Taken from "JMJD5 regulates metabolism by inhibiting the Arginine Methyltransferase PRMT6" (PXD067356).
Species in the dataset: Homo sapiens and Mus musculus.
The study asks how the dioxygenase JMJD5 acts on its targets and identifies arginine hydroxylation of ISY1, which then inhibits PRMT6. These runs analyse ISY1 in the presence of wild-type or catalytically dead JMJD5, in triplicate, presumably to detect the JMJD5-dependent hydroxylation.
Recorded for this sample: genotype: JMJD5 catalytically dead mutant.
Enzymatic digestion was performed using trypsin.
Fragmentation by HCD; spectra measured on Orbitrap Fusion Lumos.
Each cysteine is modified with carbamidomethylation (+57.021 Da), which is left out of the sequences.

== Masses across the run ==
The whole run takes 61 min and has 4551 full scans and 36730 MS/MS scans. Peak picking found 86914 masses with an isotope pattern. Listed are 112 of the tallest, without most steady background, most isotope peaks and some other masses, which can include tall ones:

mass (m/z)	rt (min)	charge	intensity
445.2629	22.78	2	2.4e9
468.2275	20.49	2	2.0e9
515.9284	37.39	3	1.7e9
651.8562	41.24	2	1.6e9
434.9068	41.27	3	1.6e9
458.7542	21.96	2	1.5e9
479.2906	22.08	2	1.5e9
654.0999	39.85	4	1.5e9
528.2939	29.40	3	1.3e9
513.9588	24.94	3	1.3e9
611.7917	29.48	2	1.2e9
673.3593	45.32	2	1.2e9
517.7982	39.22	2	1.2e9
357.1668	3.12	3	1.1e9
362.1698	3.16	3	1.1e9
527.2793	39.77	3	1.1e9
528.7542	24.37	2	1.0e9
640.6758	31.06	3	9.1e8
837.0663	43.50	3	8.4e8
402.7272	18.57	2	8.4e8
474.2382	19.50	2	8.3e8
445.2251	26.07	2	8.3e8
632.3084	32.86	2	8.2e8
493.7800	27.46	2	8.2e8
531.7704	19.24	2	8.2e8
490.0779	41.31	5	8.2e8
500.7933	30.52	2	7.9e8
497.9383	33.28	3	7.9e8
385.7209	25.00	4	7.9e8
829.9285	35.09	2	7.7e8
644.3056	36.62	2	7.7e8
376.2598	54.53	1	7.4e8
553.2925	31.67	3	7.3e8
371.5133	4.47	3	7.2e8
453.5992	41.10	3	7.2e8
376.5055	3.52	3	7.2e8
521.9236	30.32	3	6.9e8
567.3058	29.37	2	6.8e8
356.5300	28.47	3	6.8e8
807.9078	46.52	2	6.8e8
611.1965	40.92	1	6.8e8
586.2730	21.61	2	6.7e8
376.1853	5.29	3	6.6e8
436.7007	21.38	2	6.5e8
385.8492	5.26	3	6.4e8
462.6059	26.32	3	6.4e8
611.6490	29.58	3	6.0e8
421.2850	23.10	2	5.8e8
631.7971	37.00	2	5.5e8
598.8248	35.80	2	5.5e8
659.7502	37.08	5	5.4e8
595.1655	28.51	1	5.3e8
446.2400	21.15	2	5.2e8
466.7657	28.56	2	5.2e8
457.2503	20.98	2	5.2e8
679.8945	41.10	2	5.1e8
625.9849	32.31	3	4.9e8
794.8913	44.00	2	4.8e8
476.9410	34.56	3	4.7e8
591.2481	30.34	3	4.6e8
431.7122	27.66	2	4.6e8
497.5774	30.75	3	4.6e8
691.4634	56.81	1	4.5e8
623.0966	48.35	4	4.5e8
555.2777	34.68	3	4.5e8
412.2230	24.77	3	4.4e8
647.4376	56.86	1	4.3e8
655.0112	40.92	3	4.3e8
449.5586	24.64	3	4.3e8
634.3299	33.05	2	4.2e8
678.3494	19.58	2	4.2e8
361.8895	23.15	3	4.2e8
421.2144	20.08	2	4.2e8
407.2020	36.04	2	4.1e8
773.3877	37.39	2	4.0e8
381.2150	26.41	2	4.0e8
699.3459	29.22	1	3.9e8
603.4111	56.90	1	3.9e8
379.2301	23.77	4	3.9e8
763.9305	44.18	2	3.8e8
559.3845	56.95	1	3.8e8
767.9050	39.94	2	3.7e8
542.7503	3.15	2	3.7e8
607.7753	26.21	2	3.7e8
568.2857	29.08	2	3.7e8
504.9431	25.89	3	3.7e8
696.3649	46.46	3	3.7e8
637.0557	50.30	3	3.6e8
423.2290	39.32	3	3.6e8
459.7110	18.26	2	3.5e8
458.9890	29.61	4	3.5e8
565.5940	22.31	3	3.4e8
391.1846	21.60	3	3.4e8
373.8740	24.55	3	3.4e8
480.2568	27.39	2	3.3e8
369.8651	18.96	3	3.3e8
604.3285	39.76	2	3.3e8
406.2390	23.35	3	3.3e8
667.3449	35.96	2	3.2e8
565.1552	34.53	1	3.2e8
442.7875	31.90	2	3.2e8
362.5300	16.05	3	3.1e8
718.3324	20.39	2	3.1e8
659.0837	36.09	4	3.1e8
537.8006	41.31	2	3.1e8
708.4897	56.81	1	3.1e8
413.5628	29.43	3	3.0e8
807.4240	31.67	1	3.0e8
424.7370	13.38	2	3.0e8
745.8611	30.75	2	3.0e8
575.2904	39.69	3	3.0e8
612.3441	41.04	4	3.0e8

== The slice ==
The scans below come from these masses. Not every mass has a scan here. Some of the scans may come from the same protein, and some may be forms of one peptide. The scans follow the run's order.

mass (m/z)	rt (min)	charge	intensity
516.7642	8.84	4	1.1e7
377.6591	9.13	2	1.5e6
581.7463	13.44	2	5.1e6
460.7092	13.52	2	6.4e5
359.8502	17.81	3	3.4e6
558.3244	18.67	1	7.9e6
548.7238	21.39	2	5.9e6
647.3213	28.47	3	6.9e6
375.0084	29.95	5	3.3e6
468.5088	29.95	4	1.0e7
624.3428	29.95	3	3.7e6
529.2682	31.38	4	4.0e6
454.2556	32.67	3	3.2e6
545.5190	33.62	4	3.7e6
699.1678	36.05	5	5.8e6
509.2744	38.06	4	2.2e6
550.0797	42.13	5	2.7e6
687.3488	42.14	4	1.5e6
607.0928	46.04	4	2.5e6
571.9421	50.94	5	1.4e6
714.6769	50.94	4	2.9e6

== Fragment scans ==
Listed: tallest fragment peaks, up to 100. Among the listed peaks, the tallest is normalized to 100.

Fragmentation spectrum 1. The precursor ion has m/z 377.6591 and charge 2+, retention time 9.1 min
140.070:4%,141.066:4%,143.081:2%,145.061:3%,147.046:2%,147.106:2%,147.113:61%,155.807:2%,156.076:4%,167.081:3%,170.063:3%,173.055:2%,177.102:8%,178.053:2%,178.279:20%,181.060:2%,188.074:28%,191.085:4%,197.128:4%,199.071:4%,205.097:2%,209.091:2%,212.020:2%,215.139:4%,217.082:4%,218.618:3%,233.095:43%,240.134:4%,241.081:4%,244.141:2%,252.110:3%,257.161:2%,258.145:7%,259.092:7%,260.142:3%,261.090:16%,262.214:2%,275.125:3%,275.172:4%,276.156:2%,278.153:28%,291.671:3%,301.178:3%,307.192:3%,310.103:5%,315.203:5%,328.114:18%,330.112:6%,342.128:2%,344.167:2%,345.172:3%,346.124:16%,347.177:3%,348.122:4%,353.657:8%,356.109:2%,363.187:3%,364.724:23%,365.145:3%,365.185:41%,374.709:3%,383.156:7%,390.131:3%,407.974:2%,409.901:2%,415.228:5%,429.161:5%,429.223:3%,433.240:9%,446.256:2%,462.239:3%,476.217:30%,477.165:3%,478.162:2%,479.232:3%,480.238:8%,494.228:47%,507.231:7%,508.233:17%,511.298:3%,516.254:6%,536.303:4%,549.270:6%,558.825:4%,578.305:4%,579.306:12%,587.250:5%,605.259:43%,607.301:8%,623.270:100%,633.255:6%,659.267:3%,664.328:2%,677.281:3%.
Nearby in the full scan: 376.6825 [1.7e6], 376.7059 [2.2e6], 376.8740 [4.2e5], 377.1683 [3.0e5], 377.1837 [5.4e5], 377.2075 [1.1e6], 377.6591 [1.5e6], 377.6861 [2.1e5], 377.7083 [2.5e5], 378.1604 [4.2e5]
Marked peaks: y3+ +VSA 276.156, y5+ +SM 494.228, y6+ +E 623.270, b2+ +ME 261.090, b3+ +S 348.122, y3-H2O+ 258.145, y5-H2O+ 476.217, y6-H2O+ 605.259, b3-H2O+ 330.112, a2+ 233.095
Candidates:
- MESMVSA (0.80)

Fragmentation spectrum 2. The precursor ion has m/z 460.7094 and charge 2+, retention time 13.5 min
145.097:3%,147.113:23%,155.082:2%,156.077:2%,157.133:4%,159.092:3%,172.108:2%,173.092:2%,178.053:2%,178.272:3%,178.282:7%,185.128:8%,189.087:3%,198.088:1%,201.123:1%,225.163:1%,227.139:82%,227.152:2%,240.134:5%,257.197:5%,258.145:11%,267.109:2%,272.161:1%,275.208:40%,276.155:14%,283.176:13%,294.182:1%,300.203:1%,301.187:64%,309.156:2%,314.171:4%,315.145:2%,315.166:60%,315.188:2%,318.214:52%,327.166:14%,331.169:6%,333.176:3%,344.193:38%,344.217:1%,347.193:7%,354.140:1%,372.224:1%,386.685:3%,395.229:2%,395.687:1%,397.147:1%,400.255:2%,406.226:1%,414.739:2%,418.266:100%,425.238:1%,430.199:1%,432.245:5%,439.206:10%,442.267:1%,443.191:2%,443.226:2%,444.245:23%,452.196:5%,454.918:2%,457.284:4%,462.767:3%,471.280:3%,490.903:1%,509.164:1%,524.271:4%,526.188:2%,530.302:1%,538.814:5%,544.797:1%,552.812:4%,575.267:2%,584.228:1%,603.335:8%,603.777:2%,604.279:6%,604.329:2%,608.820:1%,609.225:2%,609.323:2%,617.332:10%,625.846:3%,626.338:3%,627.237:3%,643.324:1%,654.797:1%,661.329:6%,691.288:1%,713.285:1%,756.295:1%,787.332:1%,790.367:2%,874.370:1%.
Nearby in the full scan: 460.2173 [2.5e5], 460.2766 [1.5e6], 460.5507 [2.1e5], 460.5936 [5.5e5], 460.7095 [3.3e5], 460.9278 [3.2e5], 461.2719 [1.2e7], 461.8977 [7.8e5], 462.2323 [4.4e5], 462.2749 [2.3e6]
Marked peaks: y1+ +K 147.113, y2+ +F 294.182, y3+ +T 395.229, y4+ +E 524.271, y5+ +H 661.329, y5++ 331.169, y6+ +E 790.367, y6++ 395.687, b3+ +[Carbamyl]-SEH 397.147, b4+ +E 526.188, b5+ +T 627.237, y5-H2O+ 643.324, y6-H2O++ 386.685, b5-H2O+ 609.225, b6-H2O+ 756.295, precursor-NH3++ 452.196
Candidates:
- [Carbamyl]-SEHETFK (0.25)

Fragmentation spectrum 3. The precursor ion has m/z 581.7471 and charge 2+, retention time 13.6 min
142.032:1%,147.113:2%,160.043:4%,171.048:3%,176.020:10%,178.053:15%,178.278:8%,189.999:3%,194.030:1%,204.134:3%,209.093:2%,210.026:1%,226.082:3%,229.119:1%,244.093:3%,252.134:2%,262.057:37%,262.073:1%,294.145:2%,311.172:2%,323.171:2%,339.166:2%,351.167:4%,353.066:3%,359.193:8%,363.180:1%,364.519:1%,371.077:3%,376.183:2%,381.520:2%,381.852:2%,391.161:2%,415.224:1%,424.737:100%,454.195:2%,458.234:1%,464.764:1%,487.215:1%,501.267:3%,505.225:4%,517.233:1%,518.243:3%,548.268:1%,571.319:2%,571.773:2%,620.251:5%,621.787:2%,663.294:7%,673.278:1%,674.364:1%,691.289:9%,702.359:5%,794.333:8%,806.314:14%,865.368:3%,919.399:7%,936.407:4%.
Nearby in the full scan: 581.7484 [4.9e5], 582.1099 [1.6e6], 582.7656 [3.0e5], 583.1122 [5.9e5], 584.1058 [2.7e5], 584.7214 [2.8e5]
Marked peaks: y1+ +K 147.113, y2+ +G 204.134, y4+ +GD 376.183, y5+ +E 505.225, y6+ +D 620.251, y7+ +A 691.289, y8+ +D 806.314, y9+ +L 919.399, b2+ +EN 244.093, y5-H2O+ 487.215, y7-H2O+ 673.278, b2-H2O+ 226.082, b3-H2O+ 339.166, b4-H2O+ 454.195
Candidates:
- ENLDADEGDGK (0.99)
Probable second peptide in the scan: EPAAMDQESGK/2 at m/z 581.76, with y5+ 548.268, y6+ 663.294, y7+ 794.333, y8+ 865.368, y9+ 936.407

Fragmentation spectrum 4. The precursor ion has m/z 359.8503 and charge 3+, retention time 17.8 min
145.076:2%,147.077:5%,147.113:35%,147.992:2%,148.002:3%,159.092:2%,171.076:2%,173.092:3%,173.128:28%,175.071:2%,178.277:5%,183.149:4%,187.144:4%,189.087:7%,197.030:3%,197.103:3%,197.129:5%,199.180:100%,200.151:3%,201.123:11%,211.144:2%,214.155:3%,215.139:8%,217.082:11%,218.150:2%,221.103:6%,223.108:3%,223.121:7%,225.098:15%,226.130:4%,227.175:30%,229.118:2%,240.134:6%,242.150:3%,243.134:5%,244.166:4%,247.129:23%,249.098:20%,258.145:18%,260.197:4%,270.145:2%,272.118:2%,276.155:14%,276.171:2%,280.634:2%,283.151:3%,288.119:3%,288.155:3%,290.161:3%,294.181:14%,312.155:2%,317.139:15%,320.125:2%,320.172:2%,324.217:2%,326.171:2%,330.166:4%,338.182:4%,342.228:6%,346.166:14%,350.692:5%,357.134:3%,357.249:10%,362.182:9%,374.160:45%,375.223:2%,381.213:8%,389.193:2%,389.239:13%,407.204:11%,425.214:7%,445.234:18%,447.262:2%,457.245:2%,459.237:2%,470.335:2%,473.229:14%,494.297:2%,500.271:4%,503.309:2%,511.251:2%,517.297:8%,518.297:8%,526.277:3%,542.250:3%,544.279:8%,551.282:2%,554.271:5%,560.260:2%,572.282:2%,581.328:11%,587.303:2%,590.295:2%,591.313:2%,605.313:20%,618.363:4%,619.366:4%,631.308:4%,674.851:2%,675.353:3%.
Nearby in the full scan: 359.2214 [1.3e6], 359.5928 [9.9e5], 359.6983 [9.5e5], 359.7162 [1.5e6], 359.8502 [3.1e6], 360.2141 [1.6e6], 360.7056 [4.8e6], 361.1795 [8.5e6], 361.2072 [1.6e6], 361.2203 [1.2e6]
Marked peaks: y1+ +K 147.113, y2+ +E 276.155, y3+ +L 389.239, y5+ +SE 605.313, b2+ +RC 317.139, b3+ +G 374.160, b4+ +V 473.229, b5+ +S 560.260, b5++ 280.634, y2-H2O+ 258.145, y4-H2O+ 500.271, y5-H2O+ 587.303, b3-NH3+ 357.134, b5-H2O+ 542.250, b5-NH3++ 272.118, a3+ 346.166, a4+ 445.234, int. SEL-H2O 312.155, int. SEL 330.166
Candidates:
- RCGVSELEK (0.99)

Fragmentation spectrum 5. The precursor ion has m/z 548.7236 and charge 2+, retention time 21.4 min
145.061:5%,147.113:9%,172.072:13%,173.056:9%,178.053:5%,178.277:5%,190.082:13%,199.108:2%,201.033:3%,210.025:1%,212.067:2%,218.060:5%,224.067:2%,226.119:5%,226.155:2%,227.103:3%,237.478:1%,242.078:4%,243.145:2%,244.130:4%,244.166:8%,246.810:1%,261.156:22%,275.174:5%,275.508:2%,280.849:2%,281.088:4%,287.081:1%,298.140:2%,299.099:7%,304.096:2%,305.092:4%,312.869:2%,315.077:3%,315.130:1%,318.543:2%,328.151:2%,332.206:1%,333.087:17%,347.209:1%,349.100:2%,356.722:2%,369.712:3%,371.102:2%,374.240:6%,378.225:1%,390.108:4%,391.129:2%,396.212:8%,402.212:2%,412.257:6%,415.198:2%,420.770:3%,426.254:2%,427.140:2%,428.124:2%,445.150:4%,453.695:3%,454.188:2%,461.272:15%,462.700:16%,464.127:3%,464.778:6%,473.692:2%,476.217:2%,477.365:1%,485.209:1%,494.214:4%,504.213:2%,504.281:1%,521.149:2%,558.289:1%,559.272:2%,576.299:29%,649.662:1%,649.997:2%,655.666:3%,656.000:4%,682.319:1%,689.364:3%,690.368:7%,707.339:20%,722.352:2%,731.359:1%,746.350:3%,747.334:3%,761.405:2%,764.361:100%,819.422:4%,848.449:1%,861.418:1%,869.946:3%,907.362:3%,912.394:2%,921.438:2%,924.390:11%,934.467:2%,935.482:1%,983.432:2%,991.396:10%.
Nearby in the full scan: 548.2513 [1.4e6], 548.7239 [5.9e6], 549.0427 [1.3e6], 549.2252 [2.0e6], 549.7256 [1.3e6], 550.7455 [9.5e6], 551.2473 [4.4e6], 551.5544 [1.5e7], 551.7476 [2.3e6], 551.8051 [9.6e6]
Marked peaks: y1+ +K 147.113, y2+ +N 261.156, y3+ +L 374.240, y4+ +S 461.272, y5+ +D 576.299, y6+ +M 707.339, y7+ +G 764.361, y8+ +C 924.390, y8++ 462.700, b2+ +DG 173.056, b3+ +C 333.087, b4+ +G 390.108, b5+ +M 521.149, y2-H2O+ 243.145, y2-NH3+ 244.130, y5-H2O+ 558.289, y5-NH3+ 559.272, y7-H2O+ 746.350, y7-NH3+ 747.334, y8-NH3+ 907.362, y8-H2O++ 453.695, y8-NH3++ 454.188, b3-H2O+ 315.077, a2+ 145.061, a3+ 305.092, int. GC 218.060, int. GMD 304.096, int. CGM 349.100, int. GMDS 391.129, int. CGMD 464.127
Candidates:
- DGCGMDSLNK (0.99)

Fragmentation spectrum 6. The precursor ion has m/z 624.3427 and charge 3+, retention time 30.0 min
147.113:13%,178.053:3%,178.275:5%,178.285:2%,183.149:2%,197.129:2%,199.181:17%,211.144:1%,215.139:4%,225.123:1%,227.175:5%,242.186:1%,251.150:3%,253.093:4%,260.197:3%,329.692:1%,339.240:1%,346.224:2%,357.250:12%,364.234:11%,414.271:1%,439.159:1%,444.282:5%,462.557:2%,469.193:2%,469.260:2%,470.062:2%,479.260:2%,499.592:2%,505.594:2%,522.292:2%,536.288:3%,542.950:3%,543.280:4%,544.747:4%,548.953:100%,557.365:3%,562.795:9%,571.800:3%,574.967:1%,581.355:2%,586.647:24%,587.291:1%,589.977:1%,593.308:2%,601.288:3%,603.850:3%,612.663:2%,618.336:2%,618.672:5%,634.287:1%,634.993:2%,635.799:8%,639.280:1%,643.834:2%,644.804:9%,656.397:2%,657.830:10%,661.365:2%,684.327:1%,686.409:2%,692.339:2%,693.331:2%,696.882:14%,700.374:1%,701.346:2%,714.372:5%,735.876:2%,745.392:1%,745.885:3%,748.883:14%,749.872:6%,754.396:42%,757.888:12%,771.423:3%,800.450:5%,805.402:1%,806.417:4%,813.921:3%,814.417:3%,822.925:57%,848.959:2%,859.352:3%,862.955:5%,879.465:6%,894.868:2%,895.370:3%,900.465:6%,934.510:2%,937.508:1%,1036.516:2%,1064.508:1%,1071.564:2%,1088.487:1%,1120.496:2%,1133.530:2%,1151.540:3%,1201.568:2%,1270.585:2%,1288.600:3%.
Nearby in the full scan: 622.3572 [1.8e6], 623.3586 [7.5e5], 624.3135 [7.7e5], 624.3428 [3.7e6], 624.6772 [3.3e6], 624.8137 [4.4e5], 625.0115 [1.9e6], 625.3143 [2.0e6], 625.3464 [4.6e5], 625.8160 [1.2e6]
Marked peaks: y1+ +K 147.113, y2+ +L 260.197, y3+ +P 357.250, y4+ +S 444.282, y5+ +L 557.365, y6+ +E 686.409, y7+ +N 800.450, y8+ +H 937.508, y8++ 469.260, y10++ +RI 603.850, y11++ +D 661.365, y12++ +A 696.882, y13++ +D 754.396, y14++ +H 822.925, y14+++ 548.953, y15++ +L 879.465, y15+++ 586.647, b2+ +IL 227.175, b3+ +H 364.234, b4+ +D 479.260, b8+ 934.510, b9+ +H 1071.564, b9++ 536.288, b10++ +N 593.308, b11++ +E 657.830, b12++ +L 714.372, b13++ +S 757.888, b14++ +P 806.417, b15++ +L 862.955, y2-H2O+ 242.186, y3-H2O+ 339.240, y13-H2O++ 745.392, y13-NH3++ 745.885, y14-H2O++ 813.921, y14-NH3++ 814.417, b3-H2O+ 346.224, b13-H2O++ 748.883, a2+ 199.181, precursor-H2O+++ 618.336, precursor-NH3+++ 618.672, int. PL-CO 183.149, int. PL 211.144, int. LH 251.150, int. HD 253.093, int. HDAD 439.159
Candidates:
- ILHDADRIHNELSPLK (0.99)

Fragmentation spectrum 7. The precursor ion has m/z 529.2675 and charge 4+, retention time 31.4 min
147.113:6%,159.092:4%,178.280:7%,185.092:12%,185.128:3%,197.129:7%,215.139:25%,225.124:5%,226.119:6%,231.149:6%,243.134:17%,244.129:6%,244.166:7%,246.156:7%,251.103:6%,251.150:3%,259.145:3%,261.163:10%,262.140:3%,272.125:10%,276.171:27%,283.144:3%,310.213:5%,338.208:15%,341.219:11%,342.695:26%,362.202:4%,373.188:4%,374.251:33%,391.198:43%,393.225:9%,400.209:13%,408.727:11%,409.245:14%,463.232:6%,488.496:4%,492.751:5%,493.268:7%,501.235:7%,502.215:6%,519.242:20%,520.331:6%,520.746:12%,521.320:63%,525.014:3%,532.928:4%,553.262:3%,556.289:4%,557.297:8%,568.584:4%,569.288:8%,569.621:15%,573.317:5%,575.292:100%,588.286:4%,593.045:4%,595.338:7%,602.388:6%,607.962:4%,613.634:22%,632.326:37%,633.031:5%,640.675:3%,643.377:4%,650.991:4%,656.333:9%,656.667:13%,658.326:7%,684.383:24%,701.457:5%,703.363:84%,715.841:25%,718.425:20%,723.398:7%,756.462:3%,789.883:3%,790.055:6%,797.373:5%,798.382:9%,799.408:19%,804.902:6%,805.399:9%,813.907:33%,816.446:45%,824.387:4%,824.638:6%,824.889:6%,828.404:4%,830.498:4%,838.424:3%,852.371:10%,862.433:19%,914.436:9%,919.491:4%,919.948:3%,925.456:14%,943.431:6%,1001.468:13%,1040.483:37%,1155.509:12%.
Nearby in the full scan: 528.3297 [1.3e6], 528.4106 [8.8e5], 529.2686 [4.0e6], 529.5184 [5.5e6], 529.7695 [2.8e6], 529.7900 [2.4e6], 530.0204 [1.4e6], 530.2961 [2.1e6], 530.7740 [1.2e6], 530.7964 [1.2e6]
Marked peaks: y1+ +K 147.113, y3+ +AR 374.251, y4+ +F 521.320, y4++ 261.163, y5+ +Y 684.383, y5++ 342.695, y6+ +D 799.408, y6++ 400.209, y7+ +D 914.436, y8+ +S 1001.468, y8++ 501.235, y13++ 813.907, y14++ +P 862.433, y14+++ 575.292, y15++ +D 919.948, y15+++ 613.634, y16+++ +K 656.333, b2+ +FK 276.171, b3+ +D 391.198, b8++ 493.268, b9++ +Q 557.297, b11++ +SD 658.326, b12++ +D 715.841, b13++ +Y 797.373, y13-H2O++ 804.902, y13-NH3++ 805.399, b2-NH3+ 259.145, b3-H2O+ 373.188, b6-H2O+ 723.398, b6-H2O++ 362.202, precursor-NH3++++ 525.014, int. KD 244.129, int. PPRIM 595.338, y16+++ isotope 656.667
Candidates:
- FKDPPRIMQSDDYFARK (0.99)

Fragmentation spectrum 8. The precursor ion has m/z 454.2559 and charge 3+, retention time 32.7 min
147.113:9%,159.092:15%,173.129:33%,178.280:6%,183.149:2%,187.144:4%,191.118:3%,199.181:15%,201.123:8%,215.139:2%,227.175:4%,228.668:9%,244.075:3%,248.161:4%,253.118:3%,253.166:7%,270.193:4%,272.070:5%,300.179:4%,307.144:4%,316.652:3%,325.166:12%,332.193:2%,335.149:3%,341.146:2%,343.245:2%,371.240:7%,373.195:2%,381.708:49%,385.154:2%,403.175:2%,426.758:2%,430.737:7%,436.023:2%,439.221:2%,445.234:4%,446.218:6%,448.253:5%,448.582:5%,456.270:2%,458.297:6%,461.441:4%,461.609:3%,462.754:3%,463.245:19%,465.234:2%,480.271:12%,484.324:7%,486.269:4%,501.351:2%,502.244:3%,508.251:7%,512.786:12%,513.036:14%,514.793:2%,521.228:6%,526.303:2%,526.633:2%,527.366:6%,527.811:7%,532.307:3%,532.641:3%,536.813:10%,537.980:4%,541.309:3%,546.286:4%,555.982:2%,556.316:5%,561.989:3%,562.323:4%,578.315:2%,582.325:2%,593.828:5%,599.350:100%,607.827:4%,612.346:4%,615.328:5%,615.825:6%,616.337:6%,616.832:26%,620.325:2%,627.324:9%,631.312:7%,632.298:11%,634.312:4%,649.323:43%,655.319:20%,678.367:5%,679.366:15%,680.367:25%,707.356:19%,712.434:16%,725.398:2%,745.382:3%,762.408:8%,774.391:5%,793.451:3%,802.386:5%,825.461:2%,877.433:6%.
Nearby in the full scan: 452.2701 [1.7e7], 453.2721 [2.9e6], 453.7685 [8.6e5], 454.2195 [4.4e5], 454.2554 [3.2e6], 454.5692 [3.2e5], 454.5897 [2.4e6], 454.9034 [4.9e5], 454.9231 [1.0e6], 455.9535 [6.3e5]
Marked peaks: y1+ +K 147.113, y2+ +C 307.144, y3+ +R 463.245, y4+ +W 649.323, y4++ 325.166, y5+ +L 762.408, y5++ 381.708, y6+ +D 877.433, y6++ 439.221, y8++ +TL 546.286, b2+ +LR 270.193, b3+ +T 371.240, b4+ +L 484.324, b5+ +D 599.350, b5++ 300.179, b6+ +L 712.434, b8++ +WR 527.811, b9++ +C 607.827, y3-H2O+ 445.234, y3-NH3+ 446.218, y4-H2O+ 631.312, y4-NH3+ 632.298, y4-NH3++ 316.652, y5-NH3+ 745.382, y5-NH3++ 373.195, y9-H2O++ 615.328, y9-NH3++ 615.825, b2-NH3+ 253.166, b5-NH3+ 582.325, a3+ 343.245, precursor-H2O+++ 448.253, precursor-NH3+++ 448.582, int. TL-CO 187.144, int. TL 215.139, int. LWR 456.270, int. RTLD 486.269, imm W 159.092
Candidates:
- LRTLDLWRCK (0.99)

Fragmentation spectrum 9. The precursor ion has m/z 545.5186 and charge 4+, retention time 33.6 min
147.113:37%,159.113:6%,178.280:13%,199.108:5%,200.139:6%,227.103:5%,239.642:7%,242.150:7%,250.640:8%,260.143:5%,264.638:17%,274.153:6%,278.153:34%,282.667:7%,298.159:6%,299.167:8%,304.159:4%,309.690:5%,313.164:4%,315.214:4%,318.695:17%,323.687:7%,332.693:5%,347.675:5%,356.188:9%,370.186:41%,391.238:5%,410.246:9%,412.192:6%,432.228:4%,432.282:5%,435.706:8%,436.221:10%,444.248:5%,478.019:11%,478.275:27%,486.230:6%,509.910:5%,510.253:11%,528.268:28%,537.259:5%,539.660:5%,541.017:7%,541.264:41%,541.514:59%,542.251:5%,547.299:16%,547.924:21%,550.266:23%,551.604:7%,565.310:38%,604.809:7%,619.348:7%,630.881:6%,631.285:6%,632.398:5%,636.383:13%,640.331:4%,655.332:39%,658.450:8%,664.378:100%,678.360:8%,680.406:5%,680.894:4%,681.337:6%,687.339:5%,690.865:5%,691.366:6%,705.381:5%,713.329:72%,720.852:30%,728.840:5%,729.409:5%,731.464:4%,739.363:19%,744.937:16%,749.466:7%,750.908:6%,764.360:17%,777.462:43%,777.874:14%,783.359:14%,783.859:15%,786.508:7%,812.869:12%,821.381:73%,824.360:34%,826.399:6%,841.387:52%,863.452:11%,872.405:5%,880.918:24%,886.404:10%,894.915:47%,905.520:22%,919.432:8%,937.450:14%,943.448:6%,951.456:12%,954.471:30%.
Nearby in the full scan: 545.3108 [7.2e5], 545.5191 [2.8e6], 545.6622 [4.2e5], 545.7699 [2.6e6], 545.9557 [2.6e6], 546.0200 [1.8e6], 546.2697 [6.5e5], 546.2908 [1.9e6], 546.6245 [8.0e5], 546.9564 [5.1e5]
Marked peaks: y1+ +K 147.113, y2+ +M 278.153, y3+ +I 391.238, y10++ 604.809, y11++ +T 655.332, y12++ +M 720.852, y13++ +N 777.874, y14++ +P 826.399, y16++ +FS 943.448, y17+++ +R 681.337, b4+ 528.268, b4++ 264.638, b5++ +P 313.164, b6+ +N 739.363, b6++ 370.186, b7++ +M 435.706, b8++ +T 486.230, b12++ 728.840, b13++ +A 764.360, b13+++ 509.910, b14++ +N 821.381, b14+++ 547.924, b15++ +F 894.915, b16++ +I 951.456, y2-H2O+ 260.143, b4-H2O+ 510.253, b5-H2O++ 304.159, b14-NH3++ 812.869, b15-NH3++ 886.404, precursor-H2O++++ 541.017, precursor-NH3++++ 541.264, precursor-NH3++++ isotope 541.514
Candidates:
- HRFSPNMTEREAANFIMK (0.99)

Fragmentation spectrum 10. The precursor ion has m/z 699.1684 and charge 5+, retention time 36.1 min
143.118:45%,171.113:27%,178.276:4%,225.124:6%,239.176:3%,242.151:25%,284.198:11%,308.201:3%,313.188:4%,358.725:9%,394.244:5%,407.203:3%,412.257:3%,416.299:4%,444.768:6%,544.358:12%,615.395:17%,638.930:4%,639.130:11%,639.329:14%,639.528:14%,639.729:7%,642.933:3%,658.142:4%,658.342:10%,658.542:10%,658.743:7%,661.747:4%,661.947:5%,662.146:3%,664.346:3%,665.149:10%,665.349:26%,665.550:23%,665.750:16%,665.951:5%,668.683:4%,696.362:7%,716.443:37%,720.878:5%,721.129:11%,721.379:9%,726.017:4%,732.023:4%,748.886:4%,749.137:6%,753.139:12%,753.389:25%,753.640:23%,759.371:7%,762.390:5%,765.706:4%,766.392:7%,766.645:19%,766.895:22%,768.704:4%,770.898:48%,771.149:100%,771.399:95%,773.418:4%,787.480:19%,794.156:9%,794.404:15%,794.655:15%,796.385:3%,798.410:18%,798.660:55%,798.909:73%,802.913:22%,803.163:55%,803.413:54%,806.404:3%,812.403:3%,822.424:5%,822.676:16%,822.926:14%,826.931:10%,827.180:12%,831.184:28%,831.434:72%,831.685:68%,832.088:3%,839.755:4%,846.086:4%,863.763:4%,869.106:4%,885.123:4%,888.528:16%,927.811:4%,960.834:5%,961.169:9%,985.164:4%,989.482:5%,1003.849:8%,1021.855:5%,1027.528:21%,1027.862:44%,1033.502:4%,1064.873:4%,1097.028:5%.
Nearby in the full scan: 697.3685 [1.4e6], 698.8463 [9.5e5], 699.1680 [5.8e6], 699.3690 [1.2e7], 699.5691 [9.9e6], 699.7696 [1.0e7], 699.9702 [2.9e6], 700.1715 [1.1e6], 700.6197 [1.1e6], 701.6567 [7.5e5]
Marked peaks: y3+ +LRK 416.299, y4+ +Q 544.358, y5+ +A 615.395, y5++ 308.201, y6+ +T 716.443, y6++ 358.725, y7+ +A 787.480, y7++ 394.244, y8+ +T 888.528, y8++ 444.768, y17+++ 668.683, y22+++ 885.123, y23+++ +Q 927.811, y24+++ +V 960.834, y25+++ +E 1003.849, y26+++ +A 1027.528, y28^5 +LQ 665.149, b2+ +AV 171.113, b3+ +L 284.198, b4+ +Q 412.257, a2+ 143.118, y28^5 isotope 665.349, y28^5 2nd isotope 665.550, y28^5 3rd isotope 665.750, y24+++ isotope 961.169, y26+++ isotope 1027.862
Candidates:
- AVLQAEVQHLRQDNMRLQEESQTATAQLRK (0.90)

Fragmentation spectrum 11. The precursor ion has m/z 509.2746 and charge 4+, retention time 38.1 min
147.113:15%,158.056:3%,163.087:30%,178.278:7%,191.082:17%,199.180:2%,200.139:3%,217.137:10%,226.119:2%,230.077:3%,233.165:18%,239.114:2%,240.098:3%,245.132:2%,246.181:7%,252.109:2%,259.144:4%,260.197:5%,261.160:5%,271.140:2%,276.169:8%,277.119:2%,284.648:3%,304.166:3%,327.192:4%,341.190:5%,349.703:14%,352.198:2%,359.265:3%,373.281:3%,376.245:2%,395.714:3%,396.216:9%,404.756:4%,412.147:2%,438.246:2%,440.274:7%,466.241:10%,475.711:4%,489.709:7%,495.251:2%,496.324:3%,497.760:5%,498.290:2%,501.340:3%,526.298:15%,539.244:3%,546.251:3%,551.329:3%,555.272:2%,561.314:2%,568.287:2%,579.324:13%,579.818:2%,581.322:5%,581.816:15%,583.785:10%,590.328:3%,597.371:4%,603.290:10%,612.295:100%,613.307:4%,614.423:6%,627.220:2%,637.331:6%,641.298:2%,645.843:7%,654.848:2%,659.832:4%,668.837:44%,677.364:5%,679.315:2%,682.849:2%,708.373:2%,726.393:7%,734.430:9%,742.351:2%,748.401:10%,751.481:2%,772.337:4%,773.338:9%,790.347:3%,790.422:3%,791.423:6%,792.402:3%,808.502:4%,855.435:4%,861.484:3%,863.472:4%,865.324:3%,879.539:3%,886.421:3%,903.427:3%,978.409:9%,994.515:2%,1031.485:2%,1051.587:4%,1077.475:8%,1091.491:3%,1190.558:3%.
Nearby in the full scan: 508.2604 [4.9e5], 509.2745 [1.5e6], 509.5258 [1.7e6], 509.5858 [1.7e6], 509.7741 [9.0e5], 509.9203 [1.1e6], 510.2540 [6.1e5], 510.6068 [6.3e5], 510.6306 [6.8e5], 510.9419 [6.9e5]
Marked peaks: y1+ +K 147.113, y2+ +L 260.197, y3+ +L 373.281, y4+ +Q 501.340, y5+ +L 614.423, y6+ +H 751.481, y6++ 376.245, y7+ +G 808.502, y7++ 404.756, y8+ +A 879.539, y8++ 440.274, y10+ +GD 1051.587, y10++ 526.298, y11++ +Q 590.328, y12++ +E 654.848, b3+ +LTH 352.198, b4+ +N 466.241, b5+ +L 579.324, b6+ +F 726.393, b7+ +E 855.435, y11-H2O++ 581.322, y11-NH3++ 581.816, y12-H2O++ 645.843, b5-H2O+ 561.314, a4+ 438.246, a5+ 551.329
Candidates:
- LTHNLFEQGDAGHLQLLK (0.99)

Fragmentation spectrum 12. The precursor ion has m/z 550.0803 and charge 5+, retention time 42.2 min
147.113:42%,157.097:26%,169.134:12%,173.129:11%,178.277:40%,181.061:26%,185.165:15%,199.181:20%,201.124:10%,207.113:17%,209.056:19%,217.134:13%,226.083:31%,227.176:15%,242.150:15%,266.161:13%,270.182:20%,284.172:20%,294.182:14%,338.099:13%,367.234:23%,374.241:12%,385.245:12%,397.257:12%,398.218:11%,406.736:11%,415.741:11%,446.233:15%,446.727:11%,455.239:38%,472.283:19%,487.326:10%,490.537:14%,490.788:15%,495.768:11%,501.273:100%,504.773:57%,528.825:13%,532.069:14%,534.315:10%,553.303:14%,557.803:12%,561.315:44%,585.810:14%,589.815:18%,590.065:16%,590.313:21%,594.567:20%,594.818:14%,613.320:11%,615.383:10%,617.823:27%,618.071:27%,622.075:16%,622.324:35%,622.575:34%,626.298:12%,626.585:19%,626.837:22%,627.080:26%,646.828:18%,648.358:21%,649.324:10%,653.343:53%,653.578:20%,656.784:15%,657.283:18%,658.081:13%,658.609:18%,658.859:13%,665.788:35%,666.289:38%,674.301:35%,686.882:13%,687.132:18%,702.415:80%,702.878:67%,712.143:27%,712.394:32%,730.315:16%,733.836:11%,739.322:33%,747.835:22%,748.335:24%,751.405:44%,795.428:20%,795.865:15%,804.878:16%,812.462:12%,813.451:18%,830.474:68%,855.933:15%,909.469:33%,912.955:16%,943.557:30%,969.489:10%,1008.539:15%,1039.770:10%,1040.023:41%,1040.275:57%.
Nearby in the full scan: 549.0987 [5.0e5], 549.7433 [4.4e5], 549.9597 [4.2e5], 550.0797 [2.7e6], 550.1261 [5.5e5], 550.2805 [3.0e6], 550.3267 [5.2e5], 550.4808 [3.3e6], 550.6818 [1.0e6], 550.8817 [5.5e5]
Marked peaks: y1+ +K 147.113, y2+ +H 284.172, y3+ +I 397.257, y4+ +H 534.315, y5+ +N 648.358, y6+ +F 795.428, y6++ 398.218, y7+ +N 909.469, y7++ 455.239, y8+ +V 1008.539, y8++ 504.773, y9++ +L 561.315, y2-H2O+ 266.161, y7-NH3++ 446.727, b2-H2O+ 226.083, b11-H2O++ 674.301, b12-H2O++ 747.835, b12-H2O++ isotope 748.335
Candidates:
- ENEEELERHAQFLLVNFNHIHK (0.90)

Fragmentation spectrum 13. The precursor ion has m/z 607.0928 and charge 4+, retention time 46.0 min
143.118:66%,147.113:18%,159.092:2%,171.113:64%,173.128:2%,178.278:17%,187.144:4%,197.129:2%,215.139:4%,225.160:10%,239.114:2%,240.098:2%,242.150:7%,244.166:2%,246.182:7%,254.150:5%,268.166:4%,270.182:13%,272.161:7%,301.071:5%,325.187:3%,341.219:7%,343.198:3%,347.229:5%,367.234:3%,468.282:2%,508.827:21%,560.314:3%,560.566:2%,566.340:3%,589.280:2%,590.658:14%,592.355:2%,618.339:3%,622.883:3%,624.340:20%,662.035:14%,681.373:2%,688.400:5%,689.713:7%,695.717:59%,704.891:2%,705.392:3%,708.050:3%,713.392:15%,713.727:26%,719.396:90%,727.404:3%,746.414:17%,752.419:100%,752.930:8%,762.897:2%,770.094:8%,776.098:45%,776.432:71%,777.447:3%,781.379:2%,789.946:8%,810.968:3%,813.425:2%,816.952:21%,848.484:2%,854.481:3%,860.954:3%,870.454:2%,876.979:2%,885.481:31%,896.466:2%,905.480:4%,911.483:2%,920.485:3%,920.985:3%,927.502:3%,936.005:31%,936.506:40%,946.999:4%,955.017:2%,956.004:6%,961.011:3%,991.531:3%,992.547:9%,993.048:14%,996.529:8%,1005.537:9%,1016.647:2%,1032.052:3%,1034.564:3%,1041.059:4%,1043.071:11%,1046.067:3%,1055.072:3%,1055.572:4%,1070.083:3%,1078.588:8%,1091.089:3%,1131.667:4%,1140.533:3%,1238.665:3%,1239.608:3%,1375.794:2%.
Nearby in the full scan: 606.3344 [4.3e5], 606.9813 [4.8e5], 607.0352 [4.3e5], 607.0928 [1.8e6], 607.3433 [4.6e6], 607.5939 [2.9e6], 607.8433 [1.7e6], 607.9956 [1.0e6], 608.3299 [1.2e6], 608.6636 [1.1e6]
Marked peaks: y1+ +K 147.113, y2+ +V 246.182, y3+ +T 347.229, y9+ 1016.647, y9++ 508.827, y10+ +D 1131.667, y10++ 566.340, y11++ +I 622.883, y12+ +M 1375.794, y12++ 688.400, y14++ +EQ 816.952, y15++ +H 885.481, y15+++ 590.658, y16++ +T 936.005, y16+++ 624.340, y17++ +L 992.547, y17+++ 662.035, y18++ +T 1043.071, y18+++ 695.717, y19++ +A 1078.588, y19+++ 719.396, y21+++ +AV 776.098, b2+ +VA 171.113, b3+ +V 270.182, b4+ +A 341.219, y4-NH3++ 215.139, y18-NH3++ 1034.564, y19-NH3++ 1070.083, a2+ 143.118, int. TH 239.114, int. AVA 242.150, int. VAT-H2O 254.150, int. VAT 272.161, int. AVAT 343.198, y21+++ isotope 776.432, y16++ isotope 936.506, y17++ isotope 993.048
Candidates:
- VAVATLTHEQMIDLLRTSVTVK (0.99)

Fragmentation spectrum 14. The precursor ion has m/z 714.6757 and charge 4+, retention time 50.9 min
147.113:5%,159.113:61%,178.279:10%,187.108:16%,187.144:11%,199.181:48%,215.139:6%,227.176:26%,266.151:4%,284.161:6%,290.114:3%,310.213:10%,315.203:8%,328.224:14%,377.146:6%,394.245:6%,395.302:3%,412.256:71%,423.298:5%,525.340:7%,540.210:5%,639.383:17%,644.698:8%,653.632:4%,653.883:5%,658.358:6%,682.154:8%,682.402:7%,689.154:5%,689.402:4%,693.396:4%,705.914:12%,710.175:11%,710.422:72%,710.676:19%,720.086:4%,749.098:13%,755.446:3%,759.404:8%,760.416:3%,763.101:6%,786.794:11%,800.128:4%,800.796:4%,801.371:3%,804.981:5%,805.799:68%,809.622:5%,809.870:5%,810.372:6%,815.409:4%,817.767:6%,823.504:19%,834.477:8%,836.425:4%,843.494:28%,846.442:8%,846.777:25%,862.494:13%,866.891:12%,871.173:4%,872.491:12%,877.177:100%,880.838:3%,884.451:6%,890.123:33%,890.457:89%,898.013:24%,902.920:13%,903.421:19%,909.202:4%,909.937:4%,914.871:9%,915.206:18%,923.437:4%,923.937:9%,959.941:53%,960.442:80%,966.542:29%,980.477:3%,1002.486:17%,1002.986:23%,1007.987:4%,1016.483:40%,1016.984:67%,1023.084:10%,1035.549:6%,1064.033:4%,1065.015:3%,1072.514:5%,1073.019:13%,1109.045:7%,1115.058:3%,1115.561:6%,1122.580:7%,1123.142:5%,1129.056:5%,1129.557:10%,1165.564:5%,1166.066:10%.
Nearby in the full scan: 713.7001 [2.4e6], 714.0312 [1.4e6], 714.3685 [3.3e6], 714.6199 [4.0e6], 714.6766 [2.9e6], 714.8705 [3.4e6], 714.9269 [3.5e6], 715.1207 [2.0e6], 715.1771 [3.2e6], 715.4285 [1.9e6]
Marked peaks: y1+ +K 147.113, y12++ 705.914, y13++ +V 755.446, y14++ +V 804.981, y15++ +D 862.494, y16++ +A 898.013, y17++ +H 966.542, y17+++ 644.698, y18++ +L 1023.084, y19+++ +L 720.086, y20++ +S 1123.142, y20+++ 749.098, y21+++ +L 786.794, y22+++ +G 805.799, y23+++ +L 843.494, y24+++ +T 877.177, y25+++ +L 914.871, b2+ +LL 227.176, b3+ +T 328.224, b3-H2O+ 310.213, b4-H2O+ 423.298, a2+ 199.181, precursor-H2O++++ 710.175, precursor-NH3++++ 710.422, precursor-NH3++++ isotope 710.676, y25+++ isotope 915.206
Candidates:
- LLTLGLSLLHADVVPNATIRNVLREK (0.99)

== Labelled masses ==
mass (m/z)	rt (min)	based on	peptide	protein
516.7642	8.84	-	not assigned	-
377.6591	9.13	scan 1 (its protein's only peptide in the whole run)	MESMVSA (uncertain)	Fto, if the peptide is right (rests on one peptide)
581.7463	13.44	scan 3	ENLDADEGDGK	SIPA1L2
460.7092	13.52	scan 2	[Carbamyl]-SEHETFK (only a guess)	SIPA1L2, if the peptide is right
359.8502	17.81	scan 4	RCGVSELEK	PI4KA (or a close relative)
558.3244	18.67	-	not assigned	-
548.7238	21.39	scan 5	DGCGMDSLNK	FBXL4
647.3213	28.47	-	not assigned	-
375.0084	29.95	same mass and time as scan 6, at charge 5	ILHDADRIHNELSPLK	PI4KA
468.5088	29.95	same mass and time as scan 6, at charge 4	ILHDADRIHNELSPLK	PI4KA
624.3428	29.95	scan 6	ILHDADRIHNELSPLK	PI4KA
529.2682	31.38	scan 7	FKDPPRIMQSDDYFARK	SIPA1L2
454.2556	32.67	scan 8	LRTLDLWRCK	FBXL4
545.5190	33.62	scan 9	HRFSPNMTEREAANFIMK	PI4KA (or a close relative)
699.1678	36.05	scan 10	AVLQAEVQHLRQDNMRLQEESQTATAQLRK	SIPA1L2
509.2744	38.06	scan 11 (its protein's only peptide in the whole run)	LTHNLFEQGDAGHLQLLK	CPLANE1 (rests on one peptide)
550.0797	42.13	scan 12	ENEEELERHAQFLLVNFNHIHK	PI4KA
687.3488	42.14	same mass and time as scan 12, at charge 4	ENEEELERHAQFLLVNFNHIHK	PI4KA
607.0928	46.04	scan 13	VAVATLTHEQMIDLLRTSVTVK	SIPA1L2
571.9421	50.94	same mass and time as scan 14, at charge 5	LLTLGLSLLHADVVPNATIRNVLREK	PI4KA (or a close relative)
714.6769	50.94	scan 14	LLTLGLSLLHADVVPNATIRNVLREK	PI4KA (or a close relative)

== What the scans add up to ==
- Scans 3, 7, 10 and 13: 4 peptides of Signal-induced proliferation-associated 1-like protein 2 (SIPA1L2, Q9P2F8). These scans cover residues 21-37, 391-401, 997-1018 and 1680-1709 of its 1722 residues. Scan 2 may belong here too.
- Scans 4, 6, 9, 12 and 14: 5 peptides of Phosphatidylinositol 4-kinase alpha (PI4KA, P42356). These scans cover residues 417-432, 959-980, 1352-1377, 1811-1819 and 2059-2076 of its 2102 residues. 3 of the peptides could also come from a close relative.
- Scans 5 and 8: 2 peptides of F-box/LRR-repeat protein 4 (FBXL4, Q9UKA2). These scans cover residues 255-264 and 481-490 of its 621 residues.